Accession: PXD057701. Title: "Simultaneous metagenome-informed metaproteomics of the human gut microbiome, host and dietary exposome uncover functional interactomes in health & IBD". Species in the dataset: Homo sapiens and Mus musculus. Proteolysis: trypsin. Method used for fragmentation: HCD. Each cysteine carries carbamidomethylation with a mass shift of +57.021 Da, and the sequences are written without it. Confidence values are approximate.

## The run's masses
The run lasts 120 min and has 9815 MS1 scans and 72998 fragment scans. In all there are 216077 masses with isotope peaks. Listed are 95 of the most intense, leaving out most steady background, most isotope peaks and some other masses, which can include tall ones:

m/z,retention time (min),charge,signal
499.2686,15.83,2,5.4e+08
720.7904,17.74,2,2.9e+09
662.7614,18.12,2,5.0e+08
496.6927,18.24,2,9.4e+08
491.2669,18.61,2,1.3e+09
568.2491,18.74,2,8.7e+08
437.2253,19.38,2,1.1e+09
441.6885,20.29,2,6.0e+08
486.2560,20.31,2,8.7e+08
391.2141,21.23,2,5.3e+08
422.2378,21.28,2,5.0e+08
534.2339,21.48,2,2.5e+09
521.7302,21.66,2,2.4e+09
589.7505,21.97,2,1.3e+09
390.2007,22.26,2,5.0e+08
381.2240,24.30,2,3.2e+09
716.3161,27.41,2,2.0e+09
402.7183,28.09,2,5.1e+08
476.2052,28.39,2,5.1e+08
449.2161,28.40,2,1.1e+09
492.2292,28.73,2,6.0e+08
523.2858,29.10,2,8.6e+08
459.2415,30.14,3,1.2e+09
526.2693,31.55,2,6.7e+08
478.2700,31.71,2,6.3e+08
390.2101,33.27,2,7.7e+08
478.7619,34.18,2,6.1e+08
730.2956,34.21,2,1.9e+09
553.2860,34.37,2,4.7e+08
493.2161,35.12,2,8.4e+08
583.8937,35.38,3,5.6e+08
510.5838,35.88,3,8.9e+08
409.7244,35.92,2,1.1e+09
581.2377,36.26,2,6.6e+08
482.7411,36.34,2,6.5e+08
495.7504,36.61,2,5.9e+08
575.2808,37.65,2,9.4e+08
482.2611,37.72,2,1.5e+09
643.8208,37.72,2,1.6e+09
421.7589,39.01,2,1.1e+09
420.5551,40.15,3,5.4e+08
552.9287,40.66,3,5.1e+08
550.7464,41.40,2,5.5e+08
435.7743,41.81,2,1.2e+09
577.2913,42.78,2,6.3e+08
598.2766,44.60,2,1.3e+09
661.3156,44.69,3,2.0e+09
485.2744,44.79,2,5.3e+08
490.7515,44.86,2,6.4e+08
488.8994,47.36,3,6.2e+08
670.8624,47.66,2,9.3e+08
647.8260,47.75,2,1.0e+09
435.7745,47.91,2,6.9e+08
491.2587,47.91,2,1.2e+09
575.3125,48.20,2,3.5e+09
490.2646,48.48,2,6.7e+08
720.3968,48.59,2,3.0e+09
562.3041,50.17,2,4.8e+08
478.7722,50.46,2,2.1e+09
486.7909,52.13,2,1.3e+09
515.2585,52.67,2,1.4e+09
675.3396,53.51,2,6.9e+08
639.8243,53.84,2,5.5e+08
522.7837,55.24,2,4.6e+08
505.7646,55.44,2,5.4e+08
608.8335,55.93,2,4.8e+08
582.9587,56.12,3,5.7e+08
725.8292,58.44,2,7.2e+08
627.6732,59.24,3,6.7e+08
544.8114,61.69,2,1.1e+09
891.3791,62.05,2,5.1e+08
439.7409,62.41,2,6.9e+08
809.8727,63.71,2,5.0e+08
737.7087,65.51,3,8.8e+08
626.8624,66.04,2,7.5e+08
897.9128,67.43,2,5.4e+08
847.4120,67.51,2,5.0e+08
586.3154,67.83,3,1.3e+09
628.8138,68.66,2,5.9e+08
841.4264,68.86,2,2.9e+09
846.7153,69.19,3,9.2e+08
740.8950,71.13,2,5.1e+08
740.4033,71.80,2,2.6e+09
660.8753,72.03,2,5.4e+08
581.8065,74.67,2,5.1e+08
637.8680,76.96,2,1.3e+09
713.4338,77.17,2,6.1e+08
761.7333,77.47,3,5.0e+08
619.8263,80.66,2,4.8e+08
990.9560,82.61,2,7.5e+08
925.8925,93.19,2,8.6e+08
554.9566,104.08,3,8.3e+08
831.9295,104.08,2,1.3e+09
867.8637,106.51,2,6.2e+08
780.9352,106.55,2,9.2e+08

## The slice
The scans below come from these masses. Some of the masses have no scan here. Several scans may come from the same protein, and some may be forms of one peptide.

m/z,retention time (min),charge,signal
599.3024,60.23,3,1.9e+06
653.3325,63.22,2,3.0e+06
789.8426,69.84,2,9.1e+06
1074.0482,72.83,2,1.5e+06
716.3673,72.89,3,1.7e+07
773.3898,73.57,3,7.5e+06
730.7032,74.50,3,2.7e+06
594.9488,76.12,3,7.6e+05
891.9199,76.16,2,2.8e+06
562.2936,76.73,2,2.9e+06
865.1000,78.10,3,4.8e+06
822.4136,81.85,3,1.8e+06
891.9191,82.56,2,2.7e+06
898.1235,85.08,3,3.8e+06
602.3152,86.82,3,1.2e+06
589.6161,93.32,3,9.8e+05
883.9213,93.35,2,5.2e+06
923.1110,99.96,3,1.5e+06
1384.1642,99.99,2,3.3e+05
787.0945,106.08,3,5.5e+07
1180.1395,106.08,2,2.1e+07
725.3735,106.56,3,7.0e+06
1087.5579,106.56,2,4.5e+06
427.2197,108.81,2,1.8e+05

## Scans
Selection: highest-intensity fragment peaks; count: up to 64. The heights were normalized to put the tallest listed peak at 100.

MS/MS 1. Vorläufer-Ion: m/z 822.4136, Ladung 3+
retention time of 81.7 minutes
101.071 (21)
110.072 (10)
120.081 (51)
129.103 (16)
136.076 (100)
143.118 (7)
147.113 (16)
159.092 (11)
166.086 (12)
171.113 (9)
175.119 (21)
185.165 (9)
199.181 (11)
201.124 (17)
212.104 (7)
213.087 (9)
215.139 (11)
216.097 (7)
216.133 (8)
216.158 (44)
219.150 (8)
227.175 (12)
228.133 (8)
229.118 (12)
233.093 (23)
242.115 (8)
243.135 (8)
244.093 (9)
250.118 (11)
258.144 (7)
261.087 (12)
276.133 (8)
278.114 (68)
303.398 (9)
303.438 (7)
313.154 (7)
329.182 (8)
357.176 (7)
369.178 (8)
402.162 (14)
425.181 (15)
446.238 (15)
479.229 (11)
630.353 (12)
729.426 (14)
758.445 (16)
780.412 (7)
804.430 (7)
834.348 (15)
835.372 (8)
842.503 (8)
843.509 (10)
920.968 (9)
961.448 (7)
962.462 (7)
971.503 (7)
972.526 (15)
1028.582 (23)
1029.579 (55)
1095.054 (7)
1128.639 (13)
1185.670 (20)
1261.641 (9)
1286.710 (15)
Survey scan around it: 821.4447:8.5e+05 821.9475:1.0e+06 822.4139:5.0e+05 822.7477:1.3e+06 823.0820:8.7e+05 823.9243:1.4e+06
Shortlist:
  YNFVTPLTHMVVTKPEGQEQF (90%)
Peaks accounted for: 101.071 (Imm-Q), 110.072 (Imm-H), 120.081 (Imm-F), 136.076 (Imm-Y), 166.086 (y1), 250.118 (a2), 261.087 (b2-NH3), 276.133 (y2-H2O), 278.114 (b2), 425.181 (b3), 920.968 (y16++), 962.462 (y8), 971.503 (y17++), 1261.641 (y11)

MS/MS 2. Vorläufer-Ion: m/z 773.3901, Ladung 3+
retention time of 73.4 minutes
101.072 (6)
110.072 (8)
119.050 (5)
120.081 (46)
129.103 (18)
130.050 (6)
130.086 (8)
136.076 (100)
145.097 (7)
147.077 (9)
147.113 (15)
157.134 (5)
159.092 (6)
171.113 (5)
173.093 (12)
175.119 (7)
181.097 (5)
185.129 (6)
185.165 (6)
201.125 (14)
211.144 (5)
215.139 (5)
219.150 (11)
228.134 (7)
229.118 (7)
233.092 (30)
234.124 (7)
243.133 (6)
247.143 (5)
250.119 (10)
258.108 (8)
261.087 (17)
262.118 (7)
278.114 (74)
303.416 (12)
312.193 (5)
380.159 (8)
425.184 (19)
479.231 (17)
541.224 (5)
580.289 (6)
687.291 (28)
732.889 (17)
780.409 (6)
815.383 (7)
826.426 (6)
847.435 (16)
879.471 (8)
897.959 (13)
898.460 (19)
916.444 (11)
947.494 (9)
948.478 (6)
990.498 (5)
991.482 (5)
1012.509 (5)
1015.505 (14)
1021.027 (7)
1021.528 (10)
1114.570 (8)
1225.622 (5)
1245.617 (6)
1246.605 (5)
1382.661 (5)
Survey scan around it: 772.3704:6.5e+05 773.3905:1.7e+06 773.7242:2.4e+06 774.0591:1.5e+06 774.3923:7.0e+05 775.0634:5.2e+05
Relative to scan 1, the neutral mass is about 147.07 Da lighter. Recurring here: that scan's b2 and b3. Moved by the same mass, divided by the ion's charge: that scan's y8 to 815.383 (y7 here), y11 to 1114.570 (y10 here), y16++ to 847.435 (y15++ here), y17++ to 897.959 (y16++ here).
Shortlist:
  YNFVTPLTHMVVTKPEGQEQ (99%)
Peaks accounted for: 101.072 (Imm-Q), 110.072 (Imm-H), 120.081 (Imm-F), 130.050 (y1-NH3), 136.076 (Imm-Y), 147.077 (y1), 201.125 (internal-VT), 211.144 (internal-PL), 215.139 (internal-LT), 219.150 (internal-FV-CO), 234.124 (internal-NF-CO), 247.143 (internal-FV), 250.119 (a2), 258.108 (y2-H2O), 261.087 (b2-NH3), 262.118 (internal-NF), 278.114 (b2), 312.193 (internal-TPL), 425.184 (b3), 541.224 (internal-PEGQE), 580.289 (internal-PLTHM), 687.291 (y6), 815.383 (y7), 847.435 (y15++), 897.959 (y16++), 898.460 (y16++ M+1), 916.444 (y8), 947.494 (y17++), 1012.509 (y18-NH3++), 1015.505 (y9), 1021.027 (y18++), 1021.528 (y18++ M+1), 1114.570 (y10), 1245.617 (y11), 1382.661 (y12)

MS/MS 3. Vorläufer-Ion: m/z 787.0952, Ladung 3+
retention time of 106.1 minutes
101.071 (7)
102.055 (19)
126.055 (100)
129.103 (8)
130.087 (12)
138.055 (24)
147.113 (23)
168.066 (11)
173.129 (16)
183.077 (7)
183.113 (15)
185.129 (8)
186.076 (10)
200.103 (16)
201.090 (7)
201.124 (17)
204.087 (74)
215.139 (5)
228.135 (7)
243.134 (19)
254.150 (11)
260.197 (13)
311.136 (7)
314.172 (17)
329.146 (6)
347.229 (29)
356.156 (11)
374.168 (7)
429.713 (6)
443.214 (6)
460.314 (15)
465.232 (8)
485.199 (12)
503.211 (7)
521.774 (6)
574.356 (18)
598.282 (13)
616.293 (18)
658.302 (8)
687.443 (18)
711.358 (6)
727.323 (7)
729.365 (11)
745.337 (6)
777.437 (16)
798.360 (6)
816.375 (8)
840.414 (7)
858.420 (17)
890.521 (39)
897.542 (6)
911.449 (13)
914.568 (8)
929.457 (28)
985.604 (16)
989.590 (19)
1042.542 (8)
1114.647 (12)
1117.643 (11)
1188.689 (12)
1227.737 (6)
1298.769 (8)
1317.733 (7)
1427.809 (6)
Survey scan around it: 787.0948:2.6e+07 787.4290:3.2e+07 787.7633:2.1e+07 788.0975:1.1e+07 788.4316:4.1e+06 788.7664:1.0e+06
Shortlist:
  ISASGAELEALEAQVLN[HexNAc]LSLK (85%)
Peaks accounted for: 101.071 (Imm-Q), 102.055 (Imm-E), 129.103 (y1-H2O), 130.087 (y1-NH3), 147.113 (y1), 173.129 (a2), 183.113 (b2-H2O), 185.129 (internal-AL), 200.103 (internal-AQ), 201.124 (b2), 215.139 (internal-EL-CO), 228.135 (internal-QV), 243.134 (internal-EL), 254.150 (b3-H2O), 260.197 (y2), 311.136 (internal-EAQ-H2O), 314.172 (internal-AEL), 329.146 (internal-EAQ), 347.229 (y3), 443.214 (internal-AELE), 460.314 (y4), 598.282 (b7-H2O), 616.293 (b7), 777.437 (y5), 840.414 (b9-H2O), 858.420 (b9), 890.521 (y6), 911.449 (b10-H2O), 929.457 (b10), 989.590 (y7), 1042.542 (b11), 1117.643 (y8), 1188.689 (y9), 1317.733 (y10)

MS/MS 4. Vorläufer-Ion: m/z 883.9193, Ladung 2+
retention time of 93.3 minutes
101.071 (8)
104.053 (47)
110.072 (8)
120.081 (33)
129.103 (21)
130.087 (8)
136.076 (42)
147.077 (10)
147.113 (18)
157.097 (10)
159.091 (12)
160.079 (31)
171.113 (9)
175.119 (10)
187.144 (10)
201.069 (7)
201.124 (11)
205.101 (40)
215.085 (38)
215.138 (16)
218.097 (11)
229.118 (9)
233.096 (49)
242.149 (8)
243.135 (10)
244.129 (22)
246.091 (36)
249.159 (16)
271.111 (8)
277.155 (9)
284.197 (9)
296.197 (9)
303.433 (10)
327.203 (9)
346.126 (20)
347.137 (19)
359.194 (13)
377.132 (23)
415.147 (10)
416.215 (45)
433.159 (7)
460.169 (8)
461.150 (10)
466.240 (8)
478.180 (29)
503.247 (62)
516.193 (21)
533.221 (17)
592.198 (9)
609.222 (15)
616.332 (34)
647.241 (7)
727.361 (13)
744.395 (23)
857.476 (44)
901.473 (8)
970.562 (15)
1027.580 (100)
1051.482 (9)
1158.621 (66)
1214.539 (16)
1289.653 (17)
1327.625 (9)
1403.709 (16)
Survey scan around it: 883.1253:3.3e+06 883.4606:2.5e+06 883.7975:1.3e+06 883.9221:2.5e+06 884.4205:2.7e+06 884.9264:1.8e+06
Shortlist:
  MTMNMMGLLQLSGPDK (99%)
Peaks accounted for: 101.071 (Imm-Q), 104.053 (Imm-M), 129.103 (y1-H2O), 130.087 (y1-NH3), 147.113 (y1), 171.113 (internal-GL), 201.124 (internal-LS), 205.101 (a2), 215.085 (b2-H2O), 218.097 (internal-MN-CO), 233.096 (b2), 242.149 (internal-LQ), 244.129 (y2-H2O), 246.091 (internal-MN), 284.197 (internal-GLL), 346.126 (b3-H2O), 347.137 (internal-TMN), 359.194 (y3), 377.132 (internal-MNM), 416.215 (y4), 460.169 (b4-H2O), 461.150 (b4-NH3), 478.180 (b4), 503.247 (y5), 592.198 (b5-NH3), 609.222 (b5), 616.332 (y6), 727.361 (y7-NH3), 744.395 (y7), 857.476 (y8), 970.562 (y9), 1027.580 (y10), 1158.621 (y11), 1289.653 (y12), 1403.709 (y13)

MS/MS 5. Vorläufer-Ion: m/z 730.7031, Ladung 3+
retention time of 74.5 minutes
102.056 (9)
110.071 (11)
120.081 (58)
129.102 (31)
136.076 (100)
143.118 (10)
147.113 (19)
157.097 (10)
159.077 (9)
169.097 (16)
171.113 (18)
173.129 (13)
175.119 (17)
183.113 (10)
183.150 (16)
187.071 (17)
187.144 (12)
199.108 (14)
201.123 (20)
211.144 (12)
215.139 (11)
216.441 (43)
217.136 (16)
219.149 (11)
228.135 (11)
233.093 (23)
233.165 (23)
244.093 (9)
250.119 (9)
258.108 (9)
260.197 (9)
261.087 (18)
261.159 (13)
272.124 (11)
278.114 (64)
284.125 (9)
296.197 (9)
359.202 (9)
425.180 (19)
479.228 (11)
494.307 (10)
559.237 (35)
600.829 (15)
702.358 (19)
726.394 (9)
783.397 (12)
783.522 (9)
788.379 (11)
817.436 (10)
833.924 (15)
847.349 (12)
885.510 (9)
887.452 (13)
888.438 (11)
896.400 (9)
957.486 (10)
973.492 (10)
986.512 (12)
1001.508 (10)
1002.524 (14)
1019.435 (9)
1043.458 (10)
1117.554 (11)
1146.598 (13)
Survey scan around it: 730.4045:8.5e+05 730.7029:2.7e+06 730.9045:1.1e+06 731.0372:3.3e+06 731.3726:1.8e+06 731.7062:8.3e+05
Relative to scan 2, this peptide measures about 128.06 Da lighter. Recurring here: scan 2's b2 and b3. Shifted by that mass: scan 2's y6 to 559.237 (y5 here), y8 to 788.379 (y7 here), y9 to 887.452 (y8 here), y10 to 986.512 (y9 here), y11 to 1117.554 (y10 here).
Shortlist:
  YNFVTPLTHMVVTKPEGQE (99%)
Peaks accounted for: 102.056 (Imm-E), 110.071 (Imm-H), 120.081 (Imm-F), 136.076 (Imm-Y), 250.119 (a2), 258.108 (y2-H2O), 261.087 (b2-NH3), 278.114 (b2), 284.125 (internal-PEG), 425.180 (b3), 559.237 (y5), 783.397 (y14++), 788.379 (y7), 833.924 (y15++), 887.452 (y8), 986.512 (y9), 1117.554 (y10)

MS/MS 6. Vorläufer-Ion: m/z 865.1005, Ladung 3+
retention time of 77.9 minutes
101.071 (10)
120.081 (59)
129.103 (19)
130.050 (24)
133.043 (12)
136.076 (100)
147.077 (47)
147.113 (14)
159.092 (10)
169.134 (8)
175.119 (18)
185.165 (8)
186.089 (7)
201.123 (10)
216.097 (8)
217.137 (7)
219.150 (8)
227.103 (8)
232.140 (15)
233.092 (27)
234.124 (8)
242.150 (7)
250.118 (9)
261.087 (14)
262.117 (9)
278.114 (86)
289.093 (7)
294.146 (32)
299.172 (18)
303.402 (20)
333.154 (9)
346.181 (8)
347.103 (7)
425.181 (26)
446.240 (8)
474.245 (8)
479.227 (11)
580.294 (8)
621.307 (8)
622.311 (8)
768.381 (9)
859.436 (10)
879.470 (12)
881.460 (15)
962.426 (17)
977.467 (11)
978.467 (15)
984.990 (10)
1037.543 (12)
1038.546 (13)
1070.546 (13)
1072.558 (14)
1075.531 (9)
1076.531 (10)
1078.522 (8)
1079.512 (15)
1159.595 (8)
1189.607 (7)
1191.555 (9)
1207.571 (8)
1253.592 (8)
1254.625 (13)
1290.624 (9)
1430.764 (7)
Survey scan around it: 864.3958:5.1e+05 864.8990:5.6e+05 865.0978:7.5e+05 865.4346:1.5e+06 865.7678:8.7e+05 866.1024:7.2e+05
Compared with scan 1, the neutral mass is about 128.06 Da heavier. Recurring here: that scan's b2 and b3. Moved by the same mass, divided by the ion's charge: scan 1's y1 to 294.146 (y2 here), y16++ to 984.990 (y17++ here).
Shortlist:
  YNFVTPLTHMVVTKPEGQEQFQ (90%)
Peaks accounted for: 101.071 (Imm-Q), 120.081 (Imm-F), 130.050 (y1-NH3), 136.076 (Imm-Y), 147.077 (y1), 186.089 (internal-GQ), 201.123 (internal-VT), 227.103 (internal-PE), 234.124 (internal-NF-CO), 250.118 (a2), 261.087 (b2-NH3), 262.117 (internal-NF), 278.114 (b2), 294.146 (y2), 425.181 (b3), 580.294 (internal-PLTHM), 859.436 (p-NH3+++), 962.426 (y8), 984.990 (y17++), 1076.531 (y19-NH3++), 1191.555 (y10), 1290.624 (y11)

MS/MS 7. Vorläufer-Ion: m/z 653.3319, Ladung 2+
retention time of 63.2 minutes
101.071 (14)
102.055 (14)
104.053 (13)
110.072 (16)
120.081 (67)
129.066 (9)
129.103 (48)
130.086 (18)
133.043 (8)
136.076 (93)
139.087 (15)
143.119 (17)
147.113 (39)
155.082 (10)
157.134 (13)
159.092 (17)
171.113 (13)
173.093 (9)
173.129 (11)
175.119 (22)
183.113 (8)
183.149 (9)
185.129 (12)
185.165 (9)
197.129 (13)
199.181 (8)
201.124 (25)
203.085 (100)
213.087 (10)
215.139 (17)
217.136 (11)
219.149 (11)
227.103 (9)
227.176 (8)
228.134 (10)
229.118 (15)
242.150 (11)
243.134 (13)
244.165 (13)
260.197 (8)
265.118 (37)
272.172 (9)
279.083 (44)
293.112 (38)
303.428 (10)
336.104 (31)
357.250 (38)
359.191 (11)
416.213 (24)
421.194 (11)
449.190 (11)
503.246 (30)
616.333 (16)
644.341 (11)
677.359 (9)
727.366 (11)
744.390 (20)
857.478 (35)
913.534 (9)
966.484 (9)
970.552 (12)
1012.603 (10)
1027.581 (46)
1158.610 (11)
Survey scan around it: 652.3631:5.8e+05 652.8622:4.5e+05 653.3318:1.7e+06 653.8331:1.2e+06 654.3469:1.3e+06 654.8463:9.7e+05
Against scan 4, this peptide measures about 461.17 Da lighter. Shared peaks include scan 4's y4, y5, y6, y7, y8, y9, y10 and y11.
Shortlist:
  M[Oxidation]MGLLQLSGPDK (70%)
  MM[Oxidation]GLLQLSGPDK (30%)
Fragments explained for the leading candidate: 101.071 (Imm-Q), 104.053 (Imm-M), 129.103 (y1-H2O), 130.086 (y1-NH3), 147.113 (y1), 279.083 (b2), 336.104 (b3), 359.191 (y3), 416.213 (y4), 421.194 (a4), 449.190 (b4), 503.246 (y5), 616.333 (y6), 727.366 (y7-NH3), 744.390 (y7), 857.478 (y8), 970.552 (y9), 1027.581 (y10), 1158.610 (y11)

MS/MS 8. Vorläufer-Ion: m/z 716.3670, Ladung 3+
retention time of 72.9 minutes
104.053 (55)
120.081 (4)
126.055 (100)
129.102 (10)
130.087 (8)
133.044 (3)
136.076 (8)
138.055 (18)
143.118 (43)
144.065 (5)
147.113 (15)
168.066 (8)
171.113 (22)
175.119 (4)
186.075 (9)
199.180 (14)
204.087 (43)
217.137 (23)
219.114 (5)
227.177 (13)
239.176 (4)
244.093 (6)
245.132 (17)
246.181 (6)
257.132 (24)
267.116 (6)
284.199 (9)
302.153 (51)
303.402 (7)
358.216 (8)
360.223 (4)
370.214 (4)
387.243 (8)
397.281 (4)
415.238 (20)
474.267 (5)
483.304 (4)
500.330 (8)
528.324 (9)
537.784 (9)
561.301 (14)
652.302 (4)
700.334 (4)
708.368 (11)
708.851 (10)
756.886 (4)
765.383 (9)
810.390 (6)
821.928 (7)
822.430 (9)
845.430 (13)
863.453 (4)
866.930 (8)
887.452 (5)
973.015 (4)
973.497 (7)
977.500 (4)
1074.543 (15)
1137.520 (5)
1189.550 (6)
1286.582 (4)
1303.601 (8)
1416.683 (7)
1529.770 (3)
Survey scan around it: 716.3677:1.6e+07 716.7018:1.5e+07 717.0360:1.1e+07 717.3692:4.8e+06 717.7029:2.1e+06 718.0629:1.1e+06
Shortlist: unassigned

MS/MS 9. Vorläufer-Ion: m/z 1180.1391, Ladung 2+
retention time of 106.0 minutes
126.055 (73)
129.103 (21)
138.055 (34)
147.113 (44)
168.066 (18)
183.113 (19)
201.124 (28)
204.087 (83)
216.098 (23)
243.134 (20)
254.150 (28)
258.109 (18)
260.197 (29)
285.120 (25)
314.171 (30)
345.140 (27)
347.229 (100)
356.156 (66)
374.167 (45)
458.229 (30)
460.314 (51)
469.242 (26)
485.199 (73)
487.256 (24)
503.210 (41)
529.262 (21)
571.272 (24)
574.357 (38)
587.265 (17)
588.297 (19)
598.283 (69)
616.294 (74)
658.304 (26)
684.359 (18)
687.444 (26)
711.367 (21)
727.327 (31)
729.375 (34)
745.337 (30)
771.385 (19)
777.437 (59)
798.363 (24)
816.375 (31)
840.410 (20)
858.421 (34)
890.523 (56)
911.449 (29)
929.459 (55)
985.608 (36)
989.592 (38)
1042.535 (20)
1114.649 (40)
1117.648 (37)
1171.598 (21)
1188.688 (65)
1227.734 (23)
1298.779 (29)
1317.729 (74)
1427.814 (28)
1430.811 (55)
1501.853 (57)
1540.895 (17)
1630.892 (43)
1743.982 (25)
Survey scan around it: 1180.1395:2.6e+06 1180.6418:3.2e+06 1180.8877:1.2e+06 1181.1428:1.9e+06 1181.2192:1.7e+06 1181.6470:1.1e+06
Same neutral mass as scan 3, in a different charge state and at about the same time. Shared peaks include that scan's y3, y4, y5, y6, y7, y8, y9 and y10.
Shortlist:
  ISASGAELEALEAQVLN[HexNAc]LSLK (85%)
Peaks accounted for: 129.103 (y1-H2O), 147.113 (y1), 183.113 (b2-H2O), 201.124 (b2), 216.098 (internal-ASG), 243.134 (internal-EL), 254.150 (b3-H2O), 258.109 (internal-GAE), 260.197 (y2), 314.171 (internal-AEL), 345.140 (internal-SGAE), 347.229 (y3), 460.314 (y4), 469.242 (b6-H2O), 487.256 (b6), 588.297 (a7), 598.283 (b7-H2O), 616.294 (b7), 711.367 (b8-H2O), 729.375 (b8), 777.437 (y5), 840.410 (b9-H2O), 858.421 (b9), 890.523 (y6), 911.449 (b10-H2O), 929.459 (b10), 989.592 (y7), 1042.535 (b11), 1117.648 (y8), 1188.688 (y9), 1317.729 (y10), 1430.811 (y11), 1501.853 (y12), 1630.892 (y13), 1743.982 (y14)

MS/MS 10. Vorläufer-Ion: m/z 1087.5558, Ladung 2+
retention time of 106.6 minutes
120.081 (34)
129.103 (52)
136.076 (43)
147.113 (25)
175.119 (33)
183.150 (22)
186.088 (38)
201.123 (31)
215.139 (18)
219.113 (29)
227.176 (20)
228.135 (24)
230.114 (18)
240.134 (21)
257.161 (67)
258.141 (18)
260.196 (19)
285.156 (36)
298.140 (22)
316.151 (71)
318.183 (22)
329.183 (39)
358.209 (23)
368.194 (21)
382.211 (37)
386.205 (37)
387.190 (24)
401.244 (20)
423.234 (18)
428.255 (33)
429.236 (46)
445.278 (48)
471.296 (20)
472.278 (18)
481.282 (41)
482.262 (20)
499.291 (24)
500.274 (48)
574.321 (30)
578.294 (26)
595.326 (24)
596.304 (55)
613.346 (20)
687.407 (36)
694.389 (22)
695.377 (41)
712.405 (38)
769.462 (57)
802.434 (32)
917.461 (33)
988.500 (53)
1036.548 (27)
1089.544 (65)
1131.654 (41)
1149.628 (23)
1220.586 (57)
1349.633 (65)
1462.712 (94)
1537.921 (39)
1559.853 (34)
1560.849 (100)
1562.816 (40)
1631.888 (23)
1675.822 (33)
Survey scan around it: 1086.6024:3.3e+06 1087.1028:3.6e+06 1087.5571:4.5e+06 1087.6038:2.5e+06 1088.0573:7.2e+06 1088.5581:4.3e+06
Shortlist:
  GAGVTLNVLEMTADDLENALK (99%)
Peaks accounted for: 129.103 (y1-H2O), 147.113 (y1), 186.088 (b3), 201.123 (internal-VT), 215.139 (internal-TL), 228.135 (internal-LN), 257.161 (a4), 260.196 (y2), 285.156 (b4), 329.183 (internal-TLN), 358.209 (a5), 368.194 (b5-H2O), 386.205 (b5), 428.255 (y4-NH3), 445.278 (y4), 471.296 (a6), 481.282 (b6-H2O), 499.291 (b6), 574.321 (y5), 595.326 (b7-H2O), 596.304 (b7-NH3), 687.407 (y6), 694.389 (b8-H2O), 695.377 (b8-NH3), 712.405 (b8), 802.434 (y7), 917.461 (y8), 988.500 (y9), 1089.544 (y10), 1220.586 (y11), 1349.633 (y12), 1462.712 (y13), 1675.822 (y15)

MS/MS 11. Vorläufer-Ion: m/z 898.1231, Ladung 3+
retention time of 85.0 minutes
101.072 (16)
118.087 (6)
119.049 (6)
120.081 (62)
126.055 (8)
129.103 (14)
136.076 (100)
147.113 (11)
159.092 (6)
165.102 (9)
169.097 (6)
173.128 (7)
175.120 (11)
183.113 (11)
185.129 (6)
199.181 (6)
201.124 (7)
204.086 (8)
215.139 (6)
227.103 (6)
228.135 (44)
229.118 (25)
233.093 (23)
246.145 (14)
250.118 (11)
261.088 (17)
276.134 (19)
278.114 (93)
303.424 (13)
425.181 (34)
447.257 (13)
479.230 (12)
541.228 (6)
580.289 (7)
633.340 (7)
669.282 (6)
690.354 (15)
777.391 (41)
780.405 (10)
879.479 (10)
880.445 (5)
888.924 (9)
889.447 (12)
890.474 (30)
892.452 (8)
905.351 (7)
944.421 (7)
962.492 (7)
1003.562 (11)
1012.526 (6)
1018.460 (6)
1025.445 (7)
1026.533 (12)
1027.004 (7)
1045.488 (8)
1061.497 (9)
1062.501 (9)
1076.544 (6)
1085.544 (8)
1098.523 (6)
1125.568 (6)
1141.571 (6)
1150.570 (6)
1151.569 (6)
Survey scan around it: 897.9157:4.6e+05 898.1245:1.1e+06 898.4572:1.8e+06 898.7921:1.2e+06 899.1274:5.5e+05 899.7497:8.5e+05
Against scan 6, this peptide measures about 99.07 Da heavier. The peaks in common include that scan's b2 and b3. Shifted by that mass: scan 6's y1 to 246.145 (y2 here), y8 to 1061.497 (y9 here).
Shortlist:
  YNFVTPLTHMVVTKPEGQEQFQV (90%)
Peaks accounted for: 101.072 (Imm-Q), 118.087 (y1), 120.081 (Imm-F), 136.076 (Imm-Y), 173.128 (internal-VT-CO), 183.113 (internal-VT-H2O), 201.124 (internal-VT), 215.139 (internal-LT), 227.103 (internal-PE), 228.135 (y2-H2O), 229.118 (y2-NH3), 246.145 (y2), 250.118 (a2), 261.088 (b2-NH3), 276.134 (internal-QF), 278.114 (b2), 425.181 (b3), 541.228 (internal-PEGQE), 580.289 (internal-PLTHM), 669.282 (internal-PEGQEQ), 892.452 (p-NH3+++), 1061.497 (y9), 1062.501 (y9 M+1), 1076.544 (y19-NH3++), 1125.568 (y20-H2O++), 1141.571 (b20-H2O++), 1150.570 (b20++)

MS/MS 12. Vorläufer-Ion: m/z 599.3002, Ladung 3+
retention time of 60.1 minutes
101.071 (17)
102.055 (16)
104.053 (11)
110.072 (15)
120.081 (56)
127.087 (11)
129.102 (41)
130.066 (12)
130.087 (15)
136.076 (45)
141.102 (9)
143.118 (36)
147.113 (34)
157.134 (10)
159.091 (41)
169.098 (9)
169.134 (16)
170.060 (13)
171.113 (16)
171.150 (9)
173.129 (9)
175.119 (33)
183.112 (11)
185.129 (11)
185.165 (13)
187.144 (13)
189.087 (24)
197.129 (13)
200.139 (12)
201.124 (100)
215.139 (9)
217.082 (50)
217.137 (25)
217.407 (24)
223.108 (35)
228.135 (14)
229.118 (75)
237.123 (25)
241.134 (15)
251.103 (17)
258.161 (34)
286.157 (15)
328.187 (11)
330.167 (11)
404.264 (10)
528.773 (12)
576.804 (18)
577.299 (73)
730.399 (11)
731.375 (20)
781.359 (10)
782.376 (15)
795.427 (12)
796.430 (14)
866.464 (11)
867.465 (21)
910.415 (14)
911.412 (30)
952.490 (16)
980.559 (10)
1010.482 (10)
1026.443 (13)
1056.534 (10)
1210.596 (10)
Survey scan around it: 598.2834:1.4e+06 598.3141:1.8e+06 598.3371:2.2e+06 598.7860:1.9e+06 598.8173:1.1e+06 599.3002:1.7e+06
Shortlist:
  DIVWEPPVEPDN[Deamidated]TKR (95%)
Peaks accounted for: 102.055 (Imm-E), 159.091 (Imm-W), 175.119 (y1), 201.124 (a2), 229.118 (b2), 328.187 (b3), 404.264 (y3), 528.773 (y9++), 577.299 (y10++), 731.375 (y6), 1056.534 (y9)

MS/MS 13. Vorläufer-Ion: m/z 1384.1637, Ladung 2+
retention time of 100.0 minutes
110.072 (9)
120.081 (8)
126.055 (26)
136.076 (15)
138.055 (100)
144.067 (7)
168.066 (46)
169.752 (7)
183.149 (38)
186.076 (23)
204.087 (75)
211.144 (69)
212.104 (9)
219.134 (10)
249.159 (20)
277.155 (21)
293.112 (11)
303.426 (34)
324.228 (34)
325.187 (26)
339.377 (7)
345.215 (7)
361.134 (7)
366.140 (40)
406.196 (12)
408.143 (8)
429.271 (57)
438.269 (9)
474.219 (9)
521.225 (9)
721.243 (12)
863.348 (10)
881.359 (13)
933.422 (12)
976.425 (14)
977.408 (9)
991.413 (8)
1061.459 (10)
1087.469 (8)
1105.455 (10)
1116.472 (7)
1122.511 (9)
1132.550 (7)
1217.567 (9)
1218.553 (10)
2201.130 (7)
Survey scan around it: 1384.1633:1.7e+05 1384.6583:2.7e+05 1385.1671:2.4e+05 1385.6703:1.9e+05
Shortlist:
  IYEDSDSALQLQDFYHEVANPLLS (90%)
Peaks accounted for: 110.072 (Imm-H), 120.081 (Imm-F), 136.076 (Imm-Y), 219.134 (y2), 249.159 (a2), 277.155 (b2), 324.228 (internal-PLL), 325.187 (internal-NPL), 361.134 (internal-SDSA), 406.196 (b3), 408.143 (internal-YED), 429.271 (y4), 438.269 (internal-NPLL), 521.225 (b4), 863.348 (b8-H2O), 881.359 (b8), 976.425 (b9-H2O), 1217.567 (b11-H2O), 1218.553 (b21++)

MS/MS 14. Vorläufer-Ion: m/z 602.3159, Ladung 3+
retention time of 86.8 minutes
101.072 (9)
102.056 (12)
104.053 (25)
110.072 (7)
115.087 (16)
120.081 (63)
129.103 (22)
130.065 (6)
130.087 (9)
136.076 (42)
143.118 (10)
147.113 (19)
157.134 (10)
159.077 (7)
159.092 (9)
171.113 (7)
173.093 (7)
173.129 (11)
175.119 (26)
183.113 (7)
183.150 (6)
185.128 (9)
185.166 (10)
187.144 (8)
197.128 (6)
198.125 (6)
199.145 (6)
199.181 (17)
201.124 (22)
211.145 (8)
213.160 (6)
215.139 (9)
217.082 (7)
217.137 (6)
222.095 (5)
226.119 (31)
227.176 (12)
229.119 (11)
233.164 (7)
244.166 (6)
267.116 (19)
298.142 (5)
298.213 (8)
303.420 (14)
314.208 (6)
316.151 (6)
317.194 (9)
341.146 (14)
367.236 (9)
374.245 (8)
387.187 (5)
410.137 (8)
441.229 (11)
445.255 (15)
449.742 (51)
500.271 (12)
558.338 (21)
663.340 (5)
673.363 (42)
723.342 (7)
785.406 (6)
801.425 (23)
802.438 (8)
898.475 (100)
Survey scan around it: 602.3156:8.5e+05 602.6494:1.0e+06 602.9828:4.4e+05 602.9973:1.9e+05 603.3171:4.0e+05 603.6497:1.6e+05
Shortlist:
  MYDSLLALPQDLQAAR (99%)
Peaks accounted for: 101.072 (Imm-Q), 104.053 (Imm-M), 136.076 (Imm-Y), 157.134 (internal-LA-CO), 173.129 (internal-SL-CO), 175.119 (y1), 183.113 (internal-SL-H2O), 183.150 (internal-LP-CO), 185.128 (internal-LA), 198.125 (internal-PQ-CO), 199.181 (internal-LL-CO), 201.124 (internal-SL), 211.145 (internal-LP), 226.119 (internal-PQ), 227.176 (internal-LL), 229.119 (internal-DL), 267.116 (a2), 298.142 (internal-DSL-H2O), 298.213 (internal-LLA), 314.208 (internal-SLL), 316.151 (internal-DSL), 317.194 (y3), 341.146 (internal-PQD), 410.137 (b3), 441.229 (y8-NH3++), 445.255 (y4), 449.742 (y8++), 558.338 (y5), 673.363 (y6), 723.342 (b6), 801.425 (y7), 898.475 (y8)

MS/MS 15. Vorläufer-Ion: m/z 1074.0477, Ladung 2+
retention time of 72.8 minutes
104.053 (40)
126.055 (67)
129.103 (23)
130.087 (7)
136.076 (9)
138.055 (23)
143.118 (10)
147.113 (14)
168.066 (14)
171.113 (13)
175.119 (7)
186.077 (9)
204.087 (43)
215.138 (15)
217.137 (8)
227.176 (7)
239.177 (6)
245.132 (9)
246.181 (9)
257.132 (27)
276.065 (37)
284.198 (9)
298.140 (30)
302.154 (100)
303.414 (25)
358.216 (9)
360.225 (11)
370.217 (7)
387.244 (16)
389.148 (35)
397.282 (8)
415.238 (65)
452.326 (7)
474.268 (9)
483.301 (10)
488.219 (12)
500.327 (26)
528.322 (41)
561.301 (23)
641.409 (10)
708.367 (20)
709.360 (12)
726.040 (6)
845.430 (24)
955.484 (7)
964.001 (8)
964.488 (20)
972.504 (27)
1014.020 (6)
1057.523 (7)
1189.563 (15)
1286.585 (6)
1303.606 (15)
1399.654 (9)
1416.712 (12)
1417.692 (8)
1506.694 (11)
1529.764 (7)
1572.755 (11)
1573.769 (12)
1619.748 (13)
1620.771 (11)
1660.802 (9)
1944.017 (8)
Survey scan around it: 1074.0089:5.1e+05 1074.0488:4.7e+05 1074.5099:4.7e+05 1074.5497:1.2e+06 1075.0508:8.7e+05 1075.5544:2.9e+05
Shortlist:
  GLMLLLN[HexNAc]DTQHFSNNVK (75%)
Peaks accounted for: 104.053 (Imm-M), 129.103 (y1-H2O), 130.087 (y1-NH3), 143.118 (a2), 147.113 (y1), 171.113 (b2), 246.181 (y2), 302.154 (b3), 358.216 (internal-LML), 360.225 (y3), 387.244 (a4), 415.238 (b4), 474.268 (y4), 500.327 (a5), 528.322 (b5), 561.301 (y5), 641.409 (b6), 708.367 (y6), 845.430 (y7), 955.484 (y8-H2O), 1189.563 (y10), 1506.694 (y11)

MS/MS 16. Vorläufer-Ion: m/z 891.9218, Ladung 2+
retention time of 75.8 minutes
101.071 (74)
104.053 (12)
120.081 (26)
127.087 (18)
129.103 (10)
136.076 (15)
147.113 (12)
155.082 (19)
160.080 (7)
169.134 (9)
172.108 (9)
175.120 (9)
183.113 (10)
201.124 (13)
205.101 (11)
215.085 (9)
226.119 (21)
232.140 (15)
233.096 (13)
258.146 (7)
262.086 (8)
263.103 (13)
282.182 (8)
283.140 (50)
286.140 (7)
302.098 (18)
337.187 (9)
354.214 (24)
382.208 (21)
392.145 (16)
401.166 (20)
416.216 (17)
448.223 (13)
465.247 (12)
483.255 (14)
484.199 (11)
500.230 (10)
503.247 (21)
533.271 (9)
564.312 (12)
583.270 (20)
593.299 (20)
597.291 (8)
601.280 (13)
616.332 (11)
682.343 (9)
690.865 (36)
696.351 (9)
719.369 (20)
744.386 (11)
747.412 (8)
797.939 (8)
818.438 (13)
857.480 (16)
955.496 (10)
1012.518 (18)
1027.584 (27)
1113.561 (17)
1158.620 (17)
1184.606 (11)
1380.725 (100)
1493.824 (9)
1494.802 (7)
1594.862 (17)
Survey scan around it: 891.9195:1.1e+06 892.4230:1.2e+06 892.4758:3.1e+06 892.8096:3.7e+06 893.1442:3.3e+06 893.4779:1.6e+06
Against scan 4, this peptide measures about 16.00 Da heavier. Shared peaks include that scan's y1, y4, y5, y6, y7, y8, y10 and y11.
Shortlist:
  MTMNM[Oxidation]MGLLQLSGPDK (90%)
  MTM[Oxidation]NMMGLLQLSGPDK (10%)
Fragments explained for the leading candidate: 101.071 (Imm-Q), 104.053 (Imm-M), 129.103 (y1-H2O), 147.113 (y1), 205.101 (a2), 215.085 (b2-H2O), 233.096 (b2), 416.216 (y4), 503.247 (y5), 616.332 (y6), 744.386 (y7), 857.480 (y8), 1027.584 (y10), 1158.620 (y11)
Likely co-fragmented peptide: GPQVTVDGEVVTLPVATGHVSVTAEGR (3+, m/z 892.47): 155.082 (b2), 175.120 (y1), 232.140 (y2), 283.140 (b3), 382.208 (b4), 483.255 (b5), 533.271 (y5), 719.369 (y7), 818.438 (y8), 955.496 (y9), 1012.518 (y10), 1113.561 (y11), 1184.606 (y12), 1380.725 (y14), 1594.862 (y16)

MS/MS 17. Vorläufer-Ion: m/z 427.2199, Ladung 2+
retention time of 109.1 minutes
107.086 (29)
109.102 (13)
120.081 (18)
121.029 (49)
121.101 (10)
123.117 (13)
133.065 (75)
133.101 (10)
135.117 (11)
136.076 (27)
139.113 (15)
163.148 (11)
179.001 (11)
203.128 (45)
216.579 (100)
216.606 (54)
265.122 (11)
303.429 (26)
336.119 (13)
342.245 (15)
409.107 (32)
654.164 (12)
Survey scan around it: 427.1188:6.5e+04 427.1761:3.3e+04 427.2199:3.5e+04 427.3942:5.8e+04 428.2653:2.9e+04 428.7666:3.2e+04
Shortlist: unassigned

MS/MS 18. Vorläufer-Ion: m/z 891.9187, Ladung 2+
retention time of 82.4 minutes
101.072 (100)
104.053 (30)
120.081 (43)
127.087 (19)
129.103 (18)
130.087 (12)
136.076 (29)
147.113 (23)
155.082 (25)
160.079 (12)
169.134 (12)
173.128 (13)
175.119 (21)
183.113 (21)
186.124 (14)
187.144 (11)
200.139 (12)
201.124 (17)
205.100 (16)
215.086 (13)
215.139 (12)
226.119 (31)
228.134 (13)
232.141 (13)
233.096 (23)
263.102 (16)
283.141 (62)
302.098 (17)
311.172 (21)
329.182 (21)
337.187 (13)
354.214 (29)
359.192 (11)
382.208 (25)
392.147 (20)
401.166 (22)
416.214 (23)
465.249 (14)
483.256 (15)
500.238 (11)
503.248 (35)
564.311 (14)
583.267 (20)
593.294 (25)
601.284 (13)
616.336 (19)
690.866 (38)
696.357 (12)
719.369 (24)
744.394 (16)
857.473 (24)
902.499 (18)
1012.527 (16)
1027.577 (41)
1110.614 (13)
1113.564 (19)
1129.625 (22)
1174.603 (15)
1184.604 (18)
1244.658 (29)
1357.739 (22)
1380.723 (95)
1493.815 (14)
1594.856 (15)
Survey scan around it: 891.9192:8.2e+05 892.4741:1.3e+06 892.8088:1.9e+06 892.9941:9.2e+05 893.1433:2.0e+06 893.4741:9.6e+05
Same precursor as scan 16, but 7 min later. A modification may sit on another residue here, which would move the fragments between the two sites. Shared peaks include scan 16's b2, y1, y4, y5, y6, y7, y8 and y10.
Shortlist:
  MTMNMM[Oxidation]GLLQLSGPDK (90%)
  MTMNM[Oxidation]MGLLQLSGPDK (5%)
Fragments explained for the leading candidate: 101.072 (Imm-Q), 104.053 (Imm-M), 129.103 (y1-H2O), 130.087 (y1-NH3), 147.113 (y1), 205.100 (a2), 215.086 (b2-H2O), 233.096 (b2), 311.172 (internal-QLS-H2O), 329.182 (internal-QLS), 359.192 (y3), 416.214 (y4), 503.248 (y5), 616.336 (y6), 744.394 (y7), 857.473 (y8), 1027.577 (y10), 1110.614 (y11-CH4SO), 1174.603 (y11)
Likely co-fragmented peptide: GPQVTVDGEVVTLPVATGHVSVTAEGR (3+, m/z 892.47): 155.082 (b2), 175.119 (y1), 232.141 (y2), 283.141 (b3), 382.208 (b4), 483.256 (b5), 719.369 (y7), 1113.564 (y11), 1184.604 (y12), 1380.723 (y14), 1493.815 (y15), 1594.856 (y16)

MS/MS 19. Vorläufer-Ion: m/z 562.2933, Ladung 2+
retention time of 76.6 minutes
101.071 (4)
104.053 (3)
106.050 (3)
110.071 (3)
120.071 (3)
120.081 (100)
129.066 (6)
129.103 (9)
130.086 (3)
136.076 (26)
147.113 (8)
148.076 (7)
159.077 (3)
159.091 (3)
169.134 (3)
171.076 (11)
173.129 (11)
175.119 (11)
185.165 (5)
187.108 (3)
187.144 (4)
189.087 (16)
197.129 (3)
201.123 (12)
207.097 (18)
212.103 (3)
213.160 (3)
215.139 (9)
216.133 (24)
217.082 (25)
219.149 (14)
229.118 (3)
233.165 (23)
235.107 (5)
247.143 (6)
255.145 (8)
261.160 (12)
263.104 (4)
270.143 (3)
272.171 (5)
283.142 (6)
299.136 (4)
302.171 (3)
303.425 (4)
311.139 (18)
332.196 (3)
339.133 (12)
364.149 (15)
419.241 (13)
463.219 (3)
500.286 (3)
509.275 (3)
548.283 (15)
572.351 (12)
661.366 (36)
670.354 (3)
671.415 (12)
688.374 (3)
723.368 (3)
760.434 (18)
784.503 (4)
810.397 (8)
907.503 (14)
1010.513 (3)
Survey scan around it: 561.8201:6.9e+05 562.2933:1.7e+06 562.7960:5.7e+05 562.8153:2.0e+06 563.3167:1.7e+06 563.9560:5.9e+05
Shortlist:
  TDFVLEFPR (99%)
Peaks accounted for: 120.081 (Imm-F), 175.119 (y1), 185.165 (internal-VL-CO), 189.087 (a2), 213.160 (internal-VL), 217.082 (b2), 219.149 (internal-FV-CO), 235.107 (internal-DF-CO), 247.143 (internal-FV), 255.145 (y2-NH3), 263.104 (internal-DF), 272.171 (y2), 364.149 (b3), 419.241 (y3), 463.219 (b4), 548.283 (y4), 661.366 (y5), 760.434 (y6), 907.503 (y7)

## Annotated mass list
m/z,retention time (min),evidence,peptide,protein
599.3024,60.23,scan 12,DIVWEPPVEPDN[Deamidated]TKR,Itih4
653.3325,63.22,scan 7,M[Oxidation]MGLLQLSGPDK (site uncertain),Itih4
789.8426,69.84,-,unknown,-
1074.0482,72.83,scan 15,GLMLLLN[HexNAc]DTQHFSNNVK (uncertain),"Itih4, if the peptide is right"
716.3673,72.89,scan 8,unknown,-
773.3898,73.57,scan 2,YNFVTPLTHMVVTKPEGQEQ,Itih4
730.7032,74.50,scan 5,YNFVTPLTHMVVTKPEGQE,Itih4
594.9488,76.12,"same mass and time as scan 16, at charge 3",MTMNM[Oxidation]MGLLQLSGPDK (site uncertain),Itih4
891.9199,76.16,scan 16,MTMNM[Oxidation]MGLLQLSGPDK (site uncertain),Itih4
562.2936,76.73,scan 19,TDFVLEFPR,Ugt1a7 (or a close relative)
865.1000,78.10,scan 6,YNFVTPLTHMVVTKPEGQEQFQ,Itih4
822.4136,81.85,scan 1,YNFVTPLTHMVVTKPEGQEQF,Itih4
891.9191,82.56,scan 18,MTMNMM[Oxidation]GLLQLSGPDK (site uncertain),Itih4
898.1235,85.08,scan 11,YNFVTPLTHMVVTKPEGQEQFQV,Itih4
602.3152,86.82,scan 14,MYDSLLALPQDLQAAR,Cldn3
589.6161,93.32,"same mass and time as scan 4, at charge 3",MTMNMMGLLQLSGPDK,Itih4
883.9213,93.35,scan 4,MTMNMMGLLQLSGPDK,Itih4
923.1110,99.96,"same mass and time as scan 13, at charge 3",IYEDSDSALQLQDFYHEVANPLLS,Itih4
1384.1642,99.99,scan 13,IYEDSDSALQLQDFYHEVANPLLS,Itih4
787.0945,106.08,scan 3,ISASGAELEALEAQVLN[HexNAc]LSLK,Itih4
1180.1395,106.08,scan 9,ISASGAELEALEAQVLN[HexNAc]LSLK,Itih4
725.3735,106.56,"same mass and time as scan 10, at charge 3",GAGVTLNVLEMTADDLENALK,Ugt1a7 (or a close relative)
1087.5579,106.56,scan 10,GAGVTLNVLEMTADDLENALK,Ugt1a7 (or a close relative)
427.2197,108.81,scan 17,unknown,-

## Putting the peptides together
- Scans 1, 2, 3, 4, 5, 6, 7, 9, 11, 12, 13, 16 and 18: 10 peptides of Inter alpha-trypsin inhibitor, heavy chain 4 (Itih4, A6X935, Mus musculus). These scans cover residues 440-463, 561-604, 839-854 and 893-907 of its 942 residues. Scan 15 may belong here too.
- Scans 10 and 19: 2 peptides of UDP-glucuronosyltransferase 1A7 (Ugt1a7, Q6ZQM8, Mus musculus). These scans cover residues 256-264 and 406-426 of its 531 residues. Each could also come from a close relative.